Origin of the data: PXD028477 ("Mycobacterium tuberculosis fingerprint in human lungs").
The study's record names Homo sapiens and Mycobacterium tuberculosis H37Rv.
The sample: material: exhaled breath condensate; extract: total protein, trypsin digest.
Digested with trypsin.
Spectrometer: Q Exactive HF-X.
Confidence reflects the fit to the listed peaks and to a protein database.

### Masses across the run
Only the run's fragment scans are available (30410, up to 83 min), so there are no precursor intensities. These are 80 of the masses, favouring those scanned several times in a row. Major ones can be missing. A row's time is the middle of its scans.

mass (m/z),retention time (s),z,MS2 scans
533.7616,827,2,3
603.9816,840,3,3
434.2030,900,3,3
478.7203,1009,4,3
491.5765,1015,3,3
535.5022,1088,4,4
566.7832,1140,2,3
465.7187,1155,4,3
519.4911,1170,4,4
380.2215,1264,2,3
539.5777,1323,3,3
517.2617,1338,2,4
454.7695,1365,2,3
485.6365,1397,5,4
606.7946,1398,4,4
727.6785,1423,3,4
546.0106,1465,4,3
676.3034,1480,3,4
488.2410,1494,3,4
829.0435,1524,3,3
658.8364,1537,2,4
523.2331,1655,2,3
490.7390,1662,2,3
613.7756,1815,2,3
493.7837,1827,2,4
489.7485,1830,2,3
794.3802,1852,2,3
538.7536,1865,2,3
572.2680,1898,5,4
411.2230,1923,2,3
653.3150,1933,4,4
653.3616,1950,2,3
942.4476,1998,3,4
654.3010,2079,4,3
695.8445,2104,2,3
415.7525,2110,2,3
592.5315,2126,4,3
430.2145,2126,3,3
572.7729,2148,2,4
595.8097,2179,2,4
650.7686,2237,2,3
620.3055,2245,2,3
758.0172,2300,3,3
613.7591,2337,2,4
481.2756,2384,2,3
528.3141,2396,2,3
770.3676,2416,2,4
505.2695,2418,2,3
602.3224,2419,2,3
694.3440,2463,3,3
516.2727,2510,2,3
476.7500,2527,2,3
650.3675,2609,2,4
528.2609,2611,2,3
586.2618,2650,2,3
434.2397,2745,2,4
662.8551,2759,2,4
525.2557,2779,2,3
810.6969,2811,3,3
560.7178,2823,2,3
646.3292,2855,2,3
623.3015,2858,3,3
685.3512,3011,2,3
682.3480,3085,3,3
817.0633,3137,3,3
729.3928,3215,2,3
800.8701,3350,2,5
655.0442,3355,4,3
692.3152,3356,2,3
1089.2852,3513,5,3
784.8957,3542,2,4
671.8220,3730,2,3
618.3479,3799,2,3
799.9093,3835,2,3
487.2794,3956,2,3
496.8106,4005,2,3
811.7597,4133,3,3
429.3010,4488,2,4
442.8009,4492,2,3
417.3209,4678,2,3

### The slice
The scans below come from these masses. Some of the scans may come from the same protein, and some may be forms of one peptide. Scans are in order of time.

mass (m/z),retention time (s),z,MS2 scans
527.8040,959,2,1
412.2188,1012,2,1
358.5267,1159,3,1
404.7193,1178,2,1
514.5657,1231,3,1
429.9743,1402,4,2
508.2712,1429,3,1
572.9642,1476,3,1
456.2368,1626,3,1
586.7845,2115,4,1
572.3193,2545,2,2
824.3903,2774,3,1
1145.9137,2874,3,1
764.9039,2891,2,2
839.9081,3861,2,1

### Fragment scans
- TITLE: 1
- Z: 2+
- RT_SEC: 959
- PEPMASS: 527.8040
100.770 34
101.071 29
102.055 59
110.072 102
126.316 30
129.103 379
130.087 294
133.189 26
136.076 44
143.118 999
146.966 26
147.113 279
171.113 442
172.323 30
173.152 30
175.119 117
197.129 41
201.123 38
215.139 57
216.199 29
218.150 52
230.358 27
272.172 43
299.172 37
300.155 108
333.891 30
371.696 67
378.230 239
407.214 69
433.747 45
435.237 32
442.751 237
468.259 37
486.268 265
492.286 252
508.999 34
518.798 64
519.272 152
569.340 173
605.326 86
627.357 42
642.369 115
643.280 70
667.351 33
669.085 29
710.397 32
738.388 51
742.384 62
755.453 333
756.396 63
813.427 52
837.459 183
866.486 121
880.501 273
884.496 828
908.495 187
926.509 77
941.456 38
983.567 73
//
Assigned peaks: y1 +K = 147.113 | y2 +A = 218.150 | y6 = 486.268 | y7 +R = 642.369 | y8 +L = 755.453 | y8^2 = 378.230 | y9 +E = 884.496 | y9^2 = 442.751 | y10 +V = 983.567 | y10^2 = 492.286 | b2 +AV = 171.113 | b3 +E = 300.155 | b5 +LR = 569.340 | b9 = 837.459 | b10 +A = 908.495 | y1-H2O = 129.103 | y1-NH3 = 130.087 | y2-NH3 = 201.123 | y9-H2O = 866.486 | y9-H2O^2 = 433.747 | a2 = 143.118 | a10 = 880.501 | parent-H2O^2 = 518.798 | imm(E) = 102.055
Best match: AVELRPGGGAK 99%
Protein: Large ribosomal subunit protein uL2 (rplB, P9WHA5)

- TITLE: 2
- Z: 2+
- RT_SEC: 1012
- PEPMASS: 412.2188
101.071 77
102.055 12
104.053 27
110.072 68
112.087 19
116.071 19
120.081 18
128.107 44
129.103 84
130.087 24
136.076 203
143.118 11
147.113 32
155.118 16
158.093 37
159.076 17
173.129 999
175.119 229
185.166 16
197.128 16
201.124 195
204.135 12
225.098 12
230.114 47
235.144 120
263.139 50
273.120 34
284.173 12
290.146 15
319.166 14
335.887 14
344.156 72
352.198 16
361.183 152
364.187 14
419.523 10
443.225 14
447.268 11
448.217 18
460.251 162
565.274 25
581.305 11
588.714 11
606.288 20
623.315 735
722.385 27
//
Assigned peaks: y1 +R = 175.119 | y2 +D = 290.146 | y3 +A = 361.183 | y4 +V = 460.251 | y5 +Y = 623.315 | y6 +V = 722.385 | b2 +TV = 201.124 | b3 +Y = 364.187 | y1-NH3 = 158.093 | y2-NH3 = 273.120 | y3-NH3 = 344.156 | y4-NH3 = 443.225 | y5-NH3 = 606.288 | a2 = 173.129 | internal-VY-CO = 235.144 | internal-VY = 263.139 | imm(R-NH3) = 112.087 | imm(Y) = 136.076
Best match: TVYVADR 99%
Protein: Serine/threonine-protein kinase PknD (pknD, P9WI79)

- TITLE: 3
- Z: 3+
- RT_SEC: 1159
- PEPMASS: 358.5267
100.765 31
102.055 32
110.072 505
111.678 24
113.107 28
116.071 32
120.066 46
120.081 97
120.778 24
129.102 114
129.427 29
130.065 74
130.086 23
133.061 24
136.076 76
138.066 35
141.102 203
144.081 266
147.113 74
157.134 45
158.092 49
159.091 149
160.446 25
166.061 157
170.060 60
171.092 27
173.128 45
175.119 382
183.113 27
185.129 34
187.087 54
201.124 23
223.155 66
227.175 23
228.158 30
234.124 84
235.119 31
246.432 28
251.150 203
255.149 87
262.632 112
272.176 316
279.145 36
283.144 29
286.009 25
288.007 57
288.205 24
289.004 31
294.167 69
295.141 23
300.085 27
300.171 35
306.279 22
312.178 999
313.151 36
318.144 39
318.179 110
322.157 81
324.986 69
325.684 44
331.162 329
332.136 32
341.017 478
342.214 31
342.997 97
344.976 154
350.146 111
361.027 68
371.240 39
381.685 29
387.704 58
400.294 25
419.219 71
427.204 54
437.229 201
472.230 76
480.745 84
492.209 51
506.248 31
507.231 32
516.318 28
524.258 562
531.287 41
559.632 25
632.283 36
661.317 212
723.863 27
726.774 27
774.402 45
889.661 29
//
Assigned peaks: y1 +R = 175.119 | y2 +H = 312.178 | y3 +D = 427.204 | y4 +P = 524.258 | y4^2 = 262.632 | y5 +H = 661.317 | y5^2 = 331.162 | y6 +I = 774.402 | y6^2 = 387.704 | y7^2 +W = 480.745 | b2 +IW = 300.171 | y1-NH3 = 158.092 | y2-H2O = 294.167 | y4-H2O = 506.248 | y4-NH3 = 507.231 | y5-H2O^2 = 322.157 | y7-NH3^2 = 472.230 | a2 = 272.176 | internal-IH-CO = 223.155 | internal-HP = 235.119 | internal-IH = 251.150 | internal-HPD = 350.146 | internal-WIH = 437.229 | imm(H) = 110.072 | imm(W) = 159.091
Best match: IWIHPDHR 99%
Protein: GCN5-related N-acetyltransferase (Rv0730, I6XW38)

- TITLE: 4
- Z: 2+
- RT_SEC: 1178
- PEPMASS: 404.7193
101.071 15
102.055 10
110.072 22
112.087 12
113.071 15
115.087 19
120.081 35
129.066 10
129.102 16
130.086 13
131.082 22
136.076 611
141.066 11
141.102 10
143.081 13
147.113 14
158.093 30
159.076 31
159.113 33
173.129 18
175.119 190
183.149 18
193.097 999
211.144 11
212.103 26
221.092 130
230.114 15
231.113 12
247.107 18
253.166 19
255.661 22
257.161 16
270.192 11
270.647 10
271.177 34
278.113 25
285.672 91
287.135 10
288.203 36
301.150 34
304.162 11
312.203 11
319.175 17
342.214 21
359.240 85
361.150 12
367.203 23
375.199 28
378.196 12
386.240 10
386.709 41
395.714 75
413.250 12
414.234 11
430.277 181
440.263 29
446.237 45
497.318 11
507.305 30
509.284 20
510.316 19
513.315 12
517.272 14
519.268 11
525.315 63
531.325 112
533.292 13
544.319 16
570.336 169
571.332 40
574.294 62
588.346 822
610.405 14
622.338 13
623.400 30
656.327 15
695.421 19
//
Assigned peaks: y1 +R = 175.119 | y2 +L = 288.203 | y3 +A = 359.240 | y4 +A = 430.277 | y5 +T = 531.325 | y6 +G = 588.346 | b2 +GY = 221.092 | b3 +G = 278.113 | y1-NH3 = 158.093 | y2-H2O = 270.192 | y2-NH3 = 271.177 | y3-NH3 = 342.214 | y4-NH3 = 413.250 | y5-H2O = 513.315 | y5-H2O^2 = 257.161 | y6-H2O = 570.336 | y6-H2O^2 = 285.672 | y7-H2O^2 = 367.203 | b4-H2O = 361.150 | a2 = 193.097 | parent-H2O^2 = 395.714 | internal-AA-CO = 115.087 | internal-GT-CO = 131.082 | internal-GT-H2O = 141.066 | internal-AA = 143.081 | internal-GT = 159.076 | internal-GTA-H2O = 212.103 | internal-GTA = 230.114 | internal-GTAA = 301.150 | imm(R-NH3) = 112.087 | imm(Y) = 136.076
Best match: GYGTAALR 99%
Protein: GCN5-related N-acetyltransferase (Rv0730, I6XW38)

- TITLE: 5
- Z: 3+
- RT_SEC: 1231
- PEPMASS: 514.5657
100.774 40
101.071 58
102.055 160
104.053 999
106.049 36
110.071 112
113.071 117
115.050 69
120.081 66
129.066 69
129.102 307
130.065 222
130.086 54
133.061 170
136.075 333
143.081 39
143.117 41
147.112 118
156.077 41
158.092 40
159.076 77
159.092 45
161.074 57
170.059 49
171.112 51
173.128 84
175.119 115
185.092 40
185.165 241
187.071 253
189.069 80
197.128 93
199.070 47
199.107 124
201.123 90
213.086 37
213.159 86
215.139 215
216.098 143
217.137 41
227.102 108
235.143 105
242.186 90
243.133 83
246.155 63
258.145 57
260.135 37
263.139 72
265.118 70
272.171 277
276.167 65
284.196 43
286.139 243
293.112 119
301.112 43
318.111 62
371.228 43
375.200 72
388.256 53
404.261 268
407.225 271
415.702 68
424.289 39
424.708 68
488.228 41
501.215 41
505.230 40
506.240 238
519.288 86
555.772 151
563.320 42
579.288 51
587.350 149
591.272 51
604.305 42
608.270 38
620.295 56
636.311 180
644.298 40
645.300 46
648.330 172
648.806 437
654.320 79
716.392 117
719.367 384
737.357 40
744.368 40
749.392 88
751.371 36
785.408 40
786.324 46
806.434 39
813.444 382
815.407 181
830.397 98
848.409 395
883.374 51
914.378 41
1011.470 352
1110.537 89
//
Assigned peaks: y1 +K = 147.112 | y3 +TR = 404.261 | y4 +D = 519.288 | y5 +E = 648.330 | y6 +A = 719.367 | y7 +E = 848.409 | y7^2 = 424.708 | y8 +Y = 1011.470 | y8^2 = 506.240 | y9 +V = 1110.537 | y9^2 = 555.772 | y10^2 +E = 620.295 | y11^2 +G = 648.806 | b2 +GG = 115.050 | y1-H2O = 129.102 | y1-NH3 = 130.086 | y7-H2O = 830.397 | y7-H2O^2 = 415.702 | internal-GEV = 286.139 | internal-MGE = 318.111 | imm(E) = 102.055 | imm(M) = 104.053 | imm(Y) = 136.075
Best match: GGMGEVYEAEDTRK 90%
Protein: Serine/threonine-protein kinase PknD (pknD, P9WI79)
Probable second peptide in the scan: TNPELVEAR, charge 2, m/z 514.77; its peaks: y1 = 175.119 | b2 = 216.098 | y2 = 246.155 | y3 = 375.200 | y5 = 587.350 | y6 = 716.392 | y7 = 813.444

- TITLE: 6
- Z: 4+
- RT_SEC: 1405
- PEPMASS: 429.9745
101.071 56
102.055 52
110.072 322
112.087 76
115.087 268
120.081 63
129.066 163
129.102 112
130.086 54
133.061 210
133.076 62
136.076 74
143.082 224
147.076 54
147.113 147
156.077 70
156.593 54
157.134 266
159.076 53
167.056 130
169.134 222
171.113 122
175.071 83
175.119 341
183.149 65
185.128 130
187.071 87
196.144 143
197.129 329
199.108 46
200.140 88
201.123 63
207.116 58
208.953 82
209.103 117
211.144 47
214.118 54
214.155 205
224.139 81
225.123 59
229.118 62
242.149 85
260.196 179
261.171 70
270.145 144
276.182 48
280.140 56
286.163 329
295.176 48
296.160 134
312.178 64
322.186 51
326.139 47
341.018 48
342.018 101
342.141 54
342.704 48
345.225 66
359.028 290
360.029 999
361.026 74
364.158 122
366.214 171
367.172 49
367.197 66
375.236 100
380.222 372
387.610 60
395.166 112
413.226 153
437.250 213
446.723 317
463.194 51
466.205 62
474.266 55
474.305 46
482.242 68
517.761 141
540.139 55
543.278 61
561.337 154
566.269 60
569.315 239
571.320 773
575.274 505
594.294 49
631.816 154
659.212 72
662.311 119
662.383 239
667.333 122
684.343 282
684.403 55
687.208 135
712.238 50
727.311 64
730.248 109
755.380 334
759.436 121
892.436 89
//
Assigned peaks: y1 +R = 175.119 | y2 +H = 312.178 | y2^2 = 156.593 | y3 +T = 413.226 | y3^2 = 207.116 | y5 +GV = 569.315 | y6 +N[Deamidated] = 684.343 | y7 +A = 755.380 | y8 +H = 892.436 | y8^2 = 446.723 | y9^2 +A = 482.242 | y10^2 +A = 517.761 | y11^2 +D = 575.274 | y12^2 +L = 631.816 | y13^2 +A = 667.333 | b2 +QI = 242.149 | b2-H2O = 224.139 | b2-NH3 = 225.123 | b3-H2O = 295.176 | b3-NH3 = 296.160 | b4-H2O = 366.214 | b4-NH3 = 367.197 | b5-H2O = 437.250 | b13-H2O^2 = 594.294 | a1 = 101.071 | a2 = 214.155 | internal-AAA = 214.118 | internal-AAH = 280.140 | internal-DAAH = 395.166 | imm(H) = 110.072 | imm(R-NH3) = 112.087
Best match: QIAAALDAAHAN[Deamidated]GVTHR 99%
Protein: Serine/threonine-protein kinase PknD (pknD, P9WI79)

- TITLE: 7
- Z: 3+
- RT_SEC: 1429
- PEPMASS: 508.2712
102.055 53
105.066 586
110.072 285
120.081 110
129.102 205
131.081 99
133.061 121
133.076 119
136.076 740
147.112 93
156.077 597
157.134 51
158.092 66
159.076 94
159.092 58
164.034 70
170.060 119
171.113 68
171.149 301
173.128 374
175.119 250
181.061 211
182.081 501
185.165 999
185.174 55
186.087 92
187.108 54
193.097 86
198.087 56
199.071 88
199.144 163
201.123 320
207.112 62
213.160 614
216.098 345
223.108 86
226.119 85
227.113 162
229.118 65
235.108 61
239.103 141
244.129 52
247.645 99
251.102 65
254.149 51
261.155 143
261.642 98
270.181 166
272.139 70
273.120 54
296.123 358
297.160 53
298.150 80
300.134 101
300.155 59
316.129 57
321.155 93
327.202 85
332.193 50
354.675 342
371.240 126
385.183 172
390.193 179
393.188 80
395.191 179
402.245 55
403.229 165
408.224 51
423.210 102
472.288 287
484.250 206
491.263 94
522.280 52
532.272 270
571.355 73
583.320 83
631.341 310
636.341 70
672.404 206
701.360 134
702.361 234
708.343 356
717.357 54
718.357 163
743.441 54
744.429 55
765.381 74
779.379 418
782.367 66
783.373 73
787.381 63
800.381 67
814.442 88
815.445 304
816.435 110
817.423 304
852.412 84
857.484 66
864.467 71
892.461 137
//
Assigned peaks: y1 +K = 147.112 | y2 +N = 261.155 | y2^2 = 131.081 | y3 +A = 332.193 | y4 +A = 403.229 | y5 +E = 532.272 | y6 +V = 631.341 | y7 +I = 744.429 | b3 +RHE = 423.210 | b4 +V = 522.280 | b4^2 = 261.642 | b5^2 +A = 297.160 | b6 +D = 708.343 | b6^2 = 354.675 | b7 +A = 779.379 | b7^2 = 390.193 | b8 +I = 892.461 | y1-H2O = 129.102 | y2-NH3 = 244.129 | a8 = 864.467 | imm(E) = 102.055 | imm(H) = 110.072
Best match: RHEVADAIVEAANK 99%
Protein: GCN5-related N-acetyltransferase (Rv0730, I6XW38)

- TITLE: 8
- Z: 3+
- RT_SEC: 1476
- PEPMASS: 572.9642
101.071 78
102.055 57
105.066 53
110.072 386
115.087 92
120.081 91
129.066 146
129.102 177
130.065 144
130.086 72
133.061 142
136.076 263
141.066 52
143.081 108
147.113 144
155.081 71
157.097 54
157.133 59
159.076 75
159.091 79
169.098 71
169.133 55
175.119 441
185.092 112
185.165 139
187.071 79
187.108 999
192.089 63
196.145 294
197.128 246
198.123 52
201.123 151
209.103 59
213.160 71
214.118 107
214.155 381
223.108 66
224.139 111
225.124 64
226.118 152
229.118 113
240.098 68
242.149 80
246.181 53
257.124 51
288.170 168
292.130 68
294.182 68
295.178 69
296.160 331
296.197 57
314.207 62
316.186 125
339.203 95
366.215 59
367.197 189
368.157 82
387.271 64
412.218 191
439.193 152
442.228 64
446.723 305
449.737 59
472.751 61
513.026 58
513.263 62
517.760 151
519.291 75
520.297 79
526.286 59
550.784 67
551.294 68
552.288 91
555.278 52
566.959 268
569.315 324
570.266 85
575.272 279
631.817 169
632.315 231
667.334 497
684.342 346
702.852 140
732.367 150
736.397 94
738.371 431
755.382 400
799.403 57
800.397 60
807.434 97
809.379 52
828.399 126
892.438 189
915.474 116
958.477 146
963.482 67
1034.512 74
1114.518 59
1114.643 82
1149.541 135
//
The same neutral mass as scan 6, at another charge. The peaks in common include that scan's y6, y7, y8, y8^2, y10^2, y11^2, y12^2 and y13^2.
Assigned peaks: y1 +R = 175.119 | y5 = 569.315 | y6 +N[Deamidated] = 684.342 | y7 +A = 755.382 | y8 +H = 892.438 | y8^2 = 446.723 | y9 +A = 963.482 | y10 +A = 1034.512 | y10^2 = 517.760 | y11 +D = 1149.541 | y11^2 = 575.272 | y12^2 +L = 631.817 | y13^2 +A = 667.334 | y14^2 +A = 702.852 | y15^2 +A = 738.371 | b2 +QI = 242.149 | y5-NH3 = 552.288 | b2-H2O = 224.139 | b2-NH3 = 225.124 | b3-H2O = 295.178 | b3-NH3 = 296.160 | b4-H2O = 366.215 | b4-NH3 = 367.197 | b8-H2O = 736.397 | b9-H2O = 807.434 | b10-H2O^2 = 472.751 | a1 = 101.071 | a2 = 214.155 | parent-H2O^3 = 566.959 | internal-AA-CO = 115.087 | internal-GV-CO = 129.102 | internal-AA = 143.081 | internal-GV = 157.097 | internal-DA-CO = 159.076 | internal-DA = 187.071 | internal-VT = 201.123 | internal-AH = 209.103 | internal-AAA = 214.118 | internal-LD = 229.118 | imm(H) = 110.072 | y12^2 13C = 632.315
Best match: QIAAALDAAHAN[Deamidated]GVTHR 99%
Protein: Serine/threonine-protein kinase PknD (pknD, P9WI79)

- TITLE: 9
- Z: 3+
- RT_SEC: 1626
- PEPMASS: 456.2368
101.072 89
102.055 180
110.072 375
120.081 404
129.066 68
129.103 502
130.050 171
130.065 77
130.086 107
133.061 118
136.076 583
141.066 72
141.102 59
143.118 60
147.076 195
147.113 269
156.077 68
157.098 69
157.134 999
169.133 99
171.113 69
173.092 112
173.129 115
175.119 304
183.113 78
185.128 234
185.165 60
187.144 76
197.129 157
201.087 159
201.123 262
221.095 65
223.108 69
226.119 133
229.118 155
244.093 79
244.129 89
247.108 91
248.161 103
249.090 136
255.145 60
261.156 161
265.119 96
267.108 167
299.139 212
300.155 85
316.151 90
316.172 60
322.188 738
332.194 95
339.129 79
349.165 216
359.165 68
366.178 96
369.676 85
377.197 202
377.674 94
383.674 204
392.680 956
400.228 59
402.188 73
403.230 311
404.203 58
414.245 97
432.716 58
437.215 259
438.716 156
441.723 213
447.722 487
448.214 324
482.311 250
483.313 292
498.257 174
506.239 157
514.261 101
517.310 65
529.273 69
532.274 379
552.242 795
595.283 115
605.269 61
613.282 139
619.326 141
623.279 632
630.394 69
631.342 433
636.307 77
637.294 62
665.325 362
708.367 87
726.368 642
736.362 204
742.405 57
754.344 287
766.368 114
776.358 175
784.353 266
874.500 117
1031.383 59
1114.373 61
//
Against scan 7, the neutral mass is about 156.10 Da lighter. Recurring here: scan 7's y1, y2, y3, y4, y5 and y6. Shifted by that mass: scan 7's b3 to 267.108 (b2 here), b4 to 366.178 (b3 here), b6 to 552.242 (b5 here), b7 to 623.279 (b6 here), b8 to 736.362 (b7 here).
Assigned peaks: y1 +K = 147.113 | y2 +N = 261.156 | y3 +A = 332.194 | y4 +A = 403.230 | y5 +E = 532.274 | y6 +V = 631.342 | y6^2 = 316.172 | b2 +HE = 267.108 | b3 +V = 366.178 | b4 +A = 437.215 | b5 +D = 552.242 | b6 +A = 623.279 | b7 +I = 736.362 | y1-H2O = 129.103 | y1-NH3 = 130.086 | y2-NH3 = 244.129 | y5-H2O = 514.261 | b6-H2O = 605.269 | a6 = 595.283 | a7 = 708.367 | internal-EVA = 300.155 | imm(E) = 102.055 | imm(H) = 110.072
Best match: HEVADAIVEAANK 99%
Protein: GCN5-related N-acetyltransferase (Rv0730, I6XW38)

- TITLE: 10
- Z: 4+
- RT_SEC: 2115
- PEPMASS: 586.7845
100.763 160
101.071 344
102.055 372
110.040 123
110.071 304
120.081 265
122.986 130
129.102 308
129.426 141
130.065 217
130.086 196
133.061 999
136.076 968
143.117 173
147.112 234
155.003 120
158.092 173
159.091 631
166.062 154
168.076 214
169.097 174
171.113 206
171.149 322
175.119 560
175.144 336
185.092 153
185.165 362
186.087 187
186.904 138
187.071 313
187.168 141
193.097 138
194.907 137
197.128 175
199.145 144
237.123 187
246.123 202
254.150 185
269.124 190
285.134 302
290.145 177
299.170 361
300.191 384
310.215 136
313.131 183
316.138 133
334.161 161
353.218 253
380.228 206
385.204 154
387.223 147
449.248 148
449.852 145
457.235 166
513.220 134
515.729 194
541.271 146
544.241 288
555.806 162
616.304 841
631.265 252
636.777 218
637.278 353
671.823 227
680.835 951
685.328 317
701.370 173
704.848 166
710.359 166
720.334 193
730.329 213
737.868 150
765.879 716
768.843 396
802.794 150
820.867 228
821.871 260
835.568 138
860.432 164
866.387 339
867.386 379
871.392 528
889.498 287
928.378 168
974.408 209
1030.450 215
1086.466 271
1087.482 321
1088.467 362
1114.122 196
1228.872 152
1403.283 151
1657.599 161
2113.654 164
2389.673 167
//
Assigned peaks: y1 +R = 175.119 | y2 +D = 290.145 | y5 +PDE = 631.265 | y5^2 = 316.138 | y10^2 = 616.304 | y11^2 +E = 680.835 | y13^2 +GL = 765.879 | b5 = 541.271 | b7 +SG = 685.328 | b9 +EG = 871.392 | y1-NH3 = 158.092 | y11-H2O^2 = 671.823 | b2-NH3 = 269.124 | b7-H2O^2 = 334.161 | a1 = 102.055 | internal-PFSPD = 544.241 | imm(F) = 120.081
Best match: ERPASSGEGLELRPFSPDEDR 90%
Protein: GCN5-related N-acetyltransferase (Rv0730, I6XW38)

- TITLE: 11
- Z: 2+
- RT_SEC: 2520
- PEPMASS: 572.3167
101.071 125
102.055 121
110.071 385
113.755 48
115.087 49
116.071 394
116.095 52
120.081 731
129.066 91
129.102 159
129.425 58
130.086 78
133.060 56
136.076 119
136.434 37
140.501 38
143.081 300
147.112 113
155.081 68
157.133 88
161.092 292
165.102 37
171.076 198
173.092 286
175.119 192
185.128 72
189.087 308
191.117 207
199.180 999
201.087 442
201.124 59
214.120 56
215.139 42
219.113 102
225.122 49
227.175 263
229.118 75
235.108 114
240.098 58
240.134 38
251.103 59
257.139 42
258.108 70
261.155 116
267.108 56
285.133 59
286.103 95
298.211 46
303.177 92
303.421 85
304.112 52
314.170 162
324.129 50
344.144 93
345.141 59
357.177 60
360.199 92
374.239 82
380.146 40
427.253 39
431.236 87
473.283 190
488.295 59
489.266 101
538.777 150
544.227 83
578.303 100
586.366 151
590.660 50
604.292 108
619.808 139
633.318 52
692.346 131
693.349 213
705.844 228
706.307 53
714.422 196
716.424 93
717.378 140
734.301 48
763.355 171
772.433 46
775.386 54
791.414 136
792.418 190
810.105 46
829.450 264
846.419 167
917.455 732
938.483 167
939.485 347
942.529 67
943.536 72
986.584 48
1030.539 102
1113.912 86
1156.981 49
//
Assigned peaks: y1 +K = 147.112 | y2 +N = 261.155 | y3 +L = 374.239 | y4 +D = 489.266 | y5 +D = 604.292 | y6 +L = 717.378 | y7 +E = 846.419 | y8 +A = 917.455 | y9 +I = 1030.539 | b2 +II = 227.175 | b3 +A = 298.211 | b4 +E = 427.253 | y1-H2O = 129.102 | y1-NH3 = 130.086 | a2 = 199.180 | internal-IAE = 314.170 | internal-LDD = 344.144 | imm(E) = 102.055
Best match: IIAELDDLNK 99%
Protein: GCN5-related N-acetyltransferase (Rv0730, I6XW38)
Probable second peptide in the scan: STDFGEHFVNFQGAR, charge 3, m/z 571.27; its peaks: y1 = 175.119 | b2 = 189.087 | y3 = 303.177 | b3 = 304.112 | y4 = 431.236 | y5 = 578.303 | y6 = 692.346 | y7 = 791.414 | y8 = 938.483

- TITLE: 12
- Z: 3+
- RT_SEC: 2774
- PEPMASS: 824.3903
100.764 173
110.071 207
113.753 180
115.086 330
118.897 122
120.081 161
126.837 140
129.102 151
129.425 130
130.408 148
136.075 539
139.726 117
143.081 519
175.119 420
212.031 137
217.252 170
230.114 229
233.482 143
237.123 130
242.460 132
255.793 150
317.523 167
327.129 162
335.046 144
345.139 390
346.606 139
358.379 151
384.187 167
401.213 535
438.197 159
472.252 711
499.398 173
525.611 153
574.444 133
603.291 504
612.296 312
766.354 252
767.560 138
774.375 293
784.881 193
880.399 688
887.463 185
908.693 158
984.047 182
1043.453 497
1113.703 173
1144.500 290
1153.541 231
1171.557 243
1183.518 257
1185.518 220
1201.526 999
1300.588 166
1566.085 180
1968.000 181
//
Assigned peaks: y1 +R = 175.119 | y3 +PE = 401.213 | y4 +A = 472.252 | y5 +M = 603.291 | y6 +Y = 766.354 | y7 +N = 880.399 | y8 +Y = 1043.453 | y9 +T = 1144.500 | y10 +G = 1201.526 | y11 +V = 1300.588 | b2 +AA = 143.081 | b3 +S = 230.114 | b4 +D = 345.139 | b7 +PGL = 612.296 | b13 = 1171.557 | y3-NH3 = 384.187 | y10-H2O = 1183.518 | b4-H2O = 327.129 | b13-H2O = 1153.541 | a2 = 115.086 | imm(Y) = 136.075
Best match: AASDPGLTQTGTAVGTYNYMAPER 99%
Protein: Serine/threonine-protein kinase PknD (pknD, P9WI79)

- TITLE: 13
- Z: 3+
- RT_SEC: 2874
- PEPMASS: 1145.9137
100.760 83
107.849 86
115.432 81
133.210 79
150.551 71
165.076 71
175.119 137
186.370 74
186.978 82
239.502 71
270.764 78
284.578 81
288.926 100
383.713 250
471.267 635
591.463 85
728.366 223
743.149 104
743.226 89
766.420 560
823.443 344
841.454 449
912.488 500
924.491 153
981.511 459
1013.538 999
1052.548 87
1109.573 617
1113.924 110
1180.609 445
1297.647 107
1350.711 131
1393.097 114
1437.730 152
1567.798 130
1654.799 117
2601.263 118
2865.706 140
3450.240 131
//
Assigned peaks: y1 +R = 175.119 | y5 = 471.267 | y8 +PPT = 766.420 | y8^2 = 383.713 | y9 +G = 823.443 | y10 +T = 924.491 | y11 +G = 981.511 | y12 +A = 1052.548 | y13 +G = 1109.573 | y14 +A = 1180.609 | y16 +GI = 1350.711 | y17 +S = 1437.730 | b7 = 728.366 | b8 +L = 841.454 | b9 +A = 912.488 | b10 +T = 1013.538 | b16 = 1567.798
Best match: RGDNATLLATPADTGLSQSESGIAGAGTGPPTPGAAR 90%
Protein: Serine/threonine-protein kinase PknD (pknD, P9WI79)

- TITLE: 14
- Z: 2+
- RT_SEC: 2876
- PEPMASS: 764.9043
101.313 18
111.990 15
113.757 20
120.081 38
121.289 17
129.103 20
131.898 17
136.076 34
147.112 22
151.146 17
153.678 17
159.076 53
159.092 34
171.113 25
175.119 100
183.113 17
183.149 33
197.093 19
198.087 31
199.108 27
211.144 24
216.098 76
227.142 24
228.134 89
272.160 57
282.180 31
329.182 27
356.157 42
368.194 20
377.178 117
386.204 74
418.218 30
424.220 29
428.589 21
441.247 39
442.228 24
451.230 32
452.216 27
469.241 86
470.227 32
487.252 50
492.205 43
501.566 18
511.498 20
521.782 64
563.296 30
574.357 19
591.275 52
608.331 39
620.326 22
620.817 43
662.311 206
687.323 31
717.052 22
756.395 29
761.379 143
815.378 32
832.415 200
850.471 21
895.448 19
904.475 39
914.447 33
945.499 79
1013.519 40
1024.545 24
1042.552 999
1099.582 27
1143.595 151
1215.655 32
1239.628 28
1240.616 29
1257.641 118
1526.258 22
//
Assigned peaks: y1 +R = 175.119 | y3 +SD = 377.178 | y4 +D = 492.205 | y5 +V = 591.275 | y6 +A = 662.311 | y7 +V = 761.379 | y8 +A = 832.415 | y9 +L = 945.499 | y10 +P = 1042.552 | y10^2 = 521.782 | y11 +T = 1143.595 | y12 +N = 1257.641 | b2 +TG = 159.076 | b3 +L = 272.160 | b4 +N = 386.204 | b5 +T = 487.252 | y10-H2O = 1024.545 | y11-H2O^2 = 563.296 | y12-H2O = 1239.628 | y12-NH3 = 1240.616 | y12-H2O^2 = 620.326 | y12-NH3^2 = 620.817 | b4-H2O = 368.194 | b5-H2O = 469.241 | b5-NH3 = 470.227 | b9-NH3 = 850.471 | parent-NH3^2 = 756.395 | internal-GL = 171.113 | internal-PL-CO = 183.149 | internal-NT-H2O = 198.087 | internal-TP = 199.108 | internal-PL = 211.144 | internal-NT = 216.098 | internal-LN = 228.134 | internal-PLA = 282.180 | internal-LNT = 329.182
Best match: TGLNTPLAVAVDSDR 99%
Protein: Serine/threonine-protein kinase PknD (pknD, P9WI79)

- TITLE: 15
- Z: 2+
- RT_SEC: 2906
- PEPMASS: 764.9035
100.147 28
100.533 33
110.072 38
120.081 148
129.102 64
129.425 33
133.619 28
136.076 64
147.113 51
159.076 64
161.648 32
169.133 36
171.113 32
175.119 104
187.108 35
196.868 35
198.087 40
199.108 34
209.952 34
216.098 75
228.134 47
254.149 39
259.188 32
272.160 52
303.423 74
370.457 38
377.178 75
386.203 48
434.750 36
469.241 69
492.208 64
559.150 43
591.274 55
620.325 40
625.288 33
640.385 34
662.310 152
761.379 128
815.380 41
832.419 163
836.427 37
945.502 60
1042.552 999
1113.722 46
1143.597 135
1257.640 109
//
Same precursor as scan 14. Shared peaks include scan 14's y5, y6, y7, y8, y9, y10, y11 and y12.
Assigned peaks: y1 +R = 175.119 | y3 +SD = 377.178 | y4 +D = 492.208 | y5 +V = 591.274 | y6 +A = 662.310 | y7 +V = 761.379 | y8 +A = 832.419 | y9 +L = 945.502 | y10 +P = 1042.552 | y11 +T = 1143.597 | y12 +N = 1257.640 | b2 +TG = 159.076 | b3 +L = 272.160 | b4 +N = 386.203 | y12-H2O^2 = 620.325 | b3-H2O = 254.149 | b5-H2O = 469.241 | internal-GL = 171.113 | internal-NT-H2O = 198.087 | internal-TP = 199.108 | internal-NT = 216.098 | internal-LN = 228.134
Best match: TGLNTPLAVAVDSDR 99%
Protein: Serine/threonine-protein kinase PknD (pknD, P9WI79)

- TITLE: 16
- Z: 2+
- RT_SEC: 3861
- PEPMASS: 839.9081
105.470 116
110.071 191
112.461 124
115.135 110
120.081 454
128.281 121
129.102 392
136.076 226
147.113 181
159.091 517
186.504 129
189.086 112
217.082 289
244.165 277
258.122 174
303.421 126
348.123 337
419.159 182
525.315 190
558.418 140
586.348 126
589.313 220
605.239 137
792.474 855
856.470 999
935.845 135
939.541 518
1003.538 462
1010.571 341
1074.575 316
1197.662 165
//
Assigned peaks: y5 = 589.313 | y8 +PAV = 856.470 | y9 +F = 1003.538 | y10 +A = 1074.575 | b2 +SE = 217.082 | b3 +M = 348.123 | b4 +A = 419.159 | b5 +W = 605.239 | y5-CH4SO = 525.315 | y8-CH4SO = 792.474 | y9-CH4SO = 939.541 | y10-CH4SO = 1010.571 | a2 = 189.086 | internal-AW = 258.122 | imm(F) = 120.081 | imm(W) = 159.091
Best match: SEMAWAFPAVPM[Oxidation]VAR 99%
Protein: GCN5-related N-acetyltransferase (Rv0730, I6XW38)

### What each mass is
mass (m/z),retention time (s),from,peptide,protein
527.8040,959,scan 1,AVELRPGGGAK,rplB
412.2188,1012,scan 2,TVYVADR,pknD
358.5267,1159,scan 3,IWIHPDHR,GCN5-related N-acetyltransferase (I6XW38)
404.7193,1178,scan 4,GYGTAALR,GCN5-related N-acetyltransferase (I6XW38)
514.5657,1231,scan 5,GGMGEVYEAEDTRK,pknD
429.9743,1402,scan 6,QIAAALDAAHAN[Deamidated]GVTHR,pknD
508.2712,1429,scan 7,RHEVADAIVEAANK,GCN5-related N-acetyltransferase (I6XW38)
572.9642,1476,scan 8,QIAAALDAAHAN[Deamidated]GVTHR,pknD
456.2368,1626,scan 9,HEVADAIVEAANK,GCN5-related N-acetyltransferase (I6XW38)
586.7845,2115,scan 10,ERPASSGEGLELRPFSPDEDR,GCN5-related N-acetyltransferase (I6XW38)
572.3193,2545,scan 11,IIAELDDLNK,GCN5-related N-acetyltransferase (I6XW38)
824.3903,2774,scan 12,AASDPGLTQTGTAVGTYNYMAPER,pknD
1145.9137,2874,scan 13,RGDNATLLATPADTGLSQSESGIAGAGTGPPTPGAAR,pknD
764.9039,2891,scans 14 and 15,TGLNTPLAVAVDSDR,pknD
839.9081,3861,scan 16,SEMAWAFPAVPM[Oxidation]VAR,GCN5-related N-acetyltransferase (I6XW38)

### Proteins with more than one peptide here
- Scans 2, 5, 6, 8, 12, 13, 14 and 15: 6 peptides of Serine/threonine-protein kinase PknD (pknD, P9WI79). These scans cover residues 24-37, 121-137, 162-185, 290-326 and 633-654 of its 664 residues.
- Scans 3, 4, 7, 9, 10, 11 and 16: 7 peptides of GCN5-related N-acetyltransferase (Rv0730, I6XW38). These scans cover residues 38-51, 88-97, 105-125, 193-200, 203-210 and 214-228 of its 242 residues.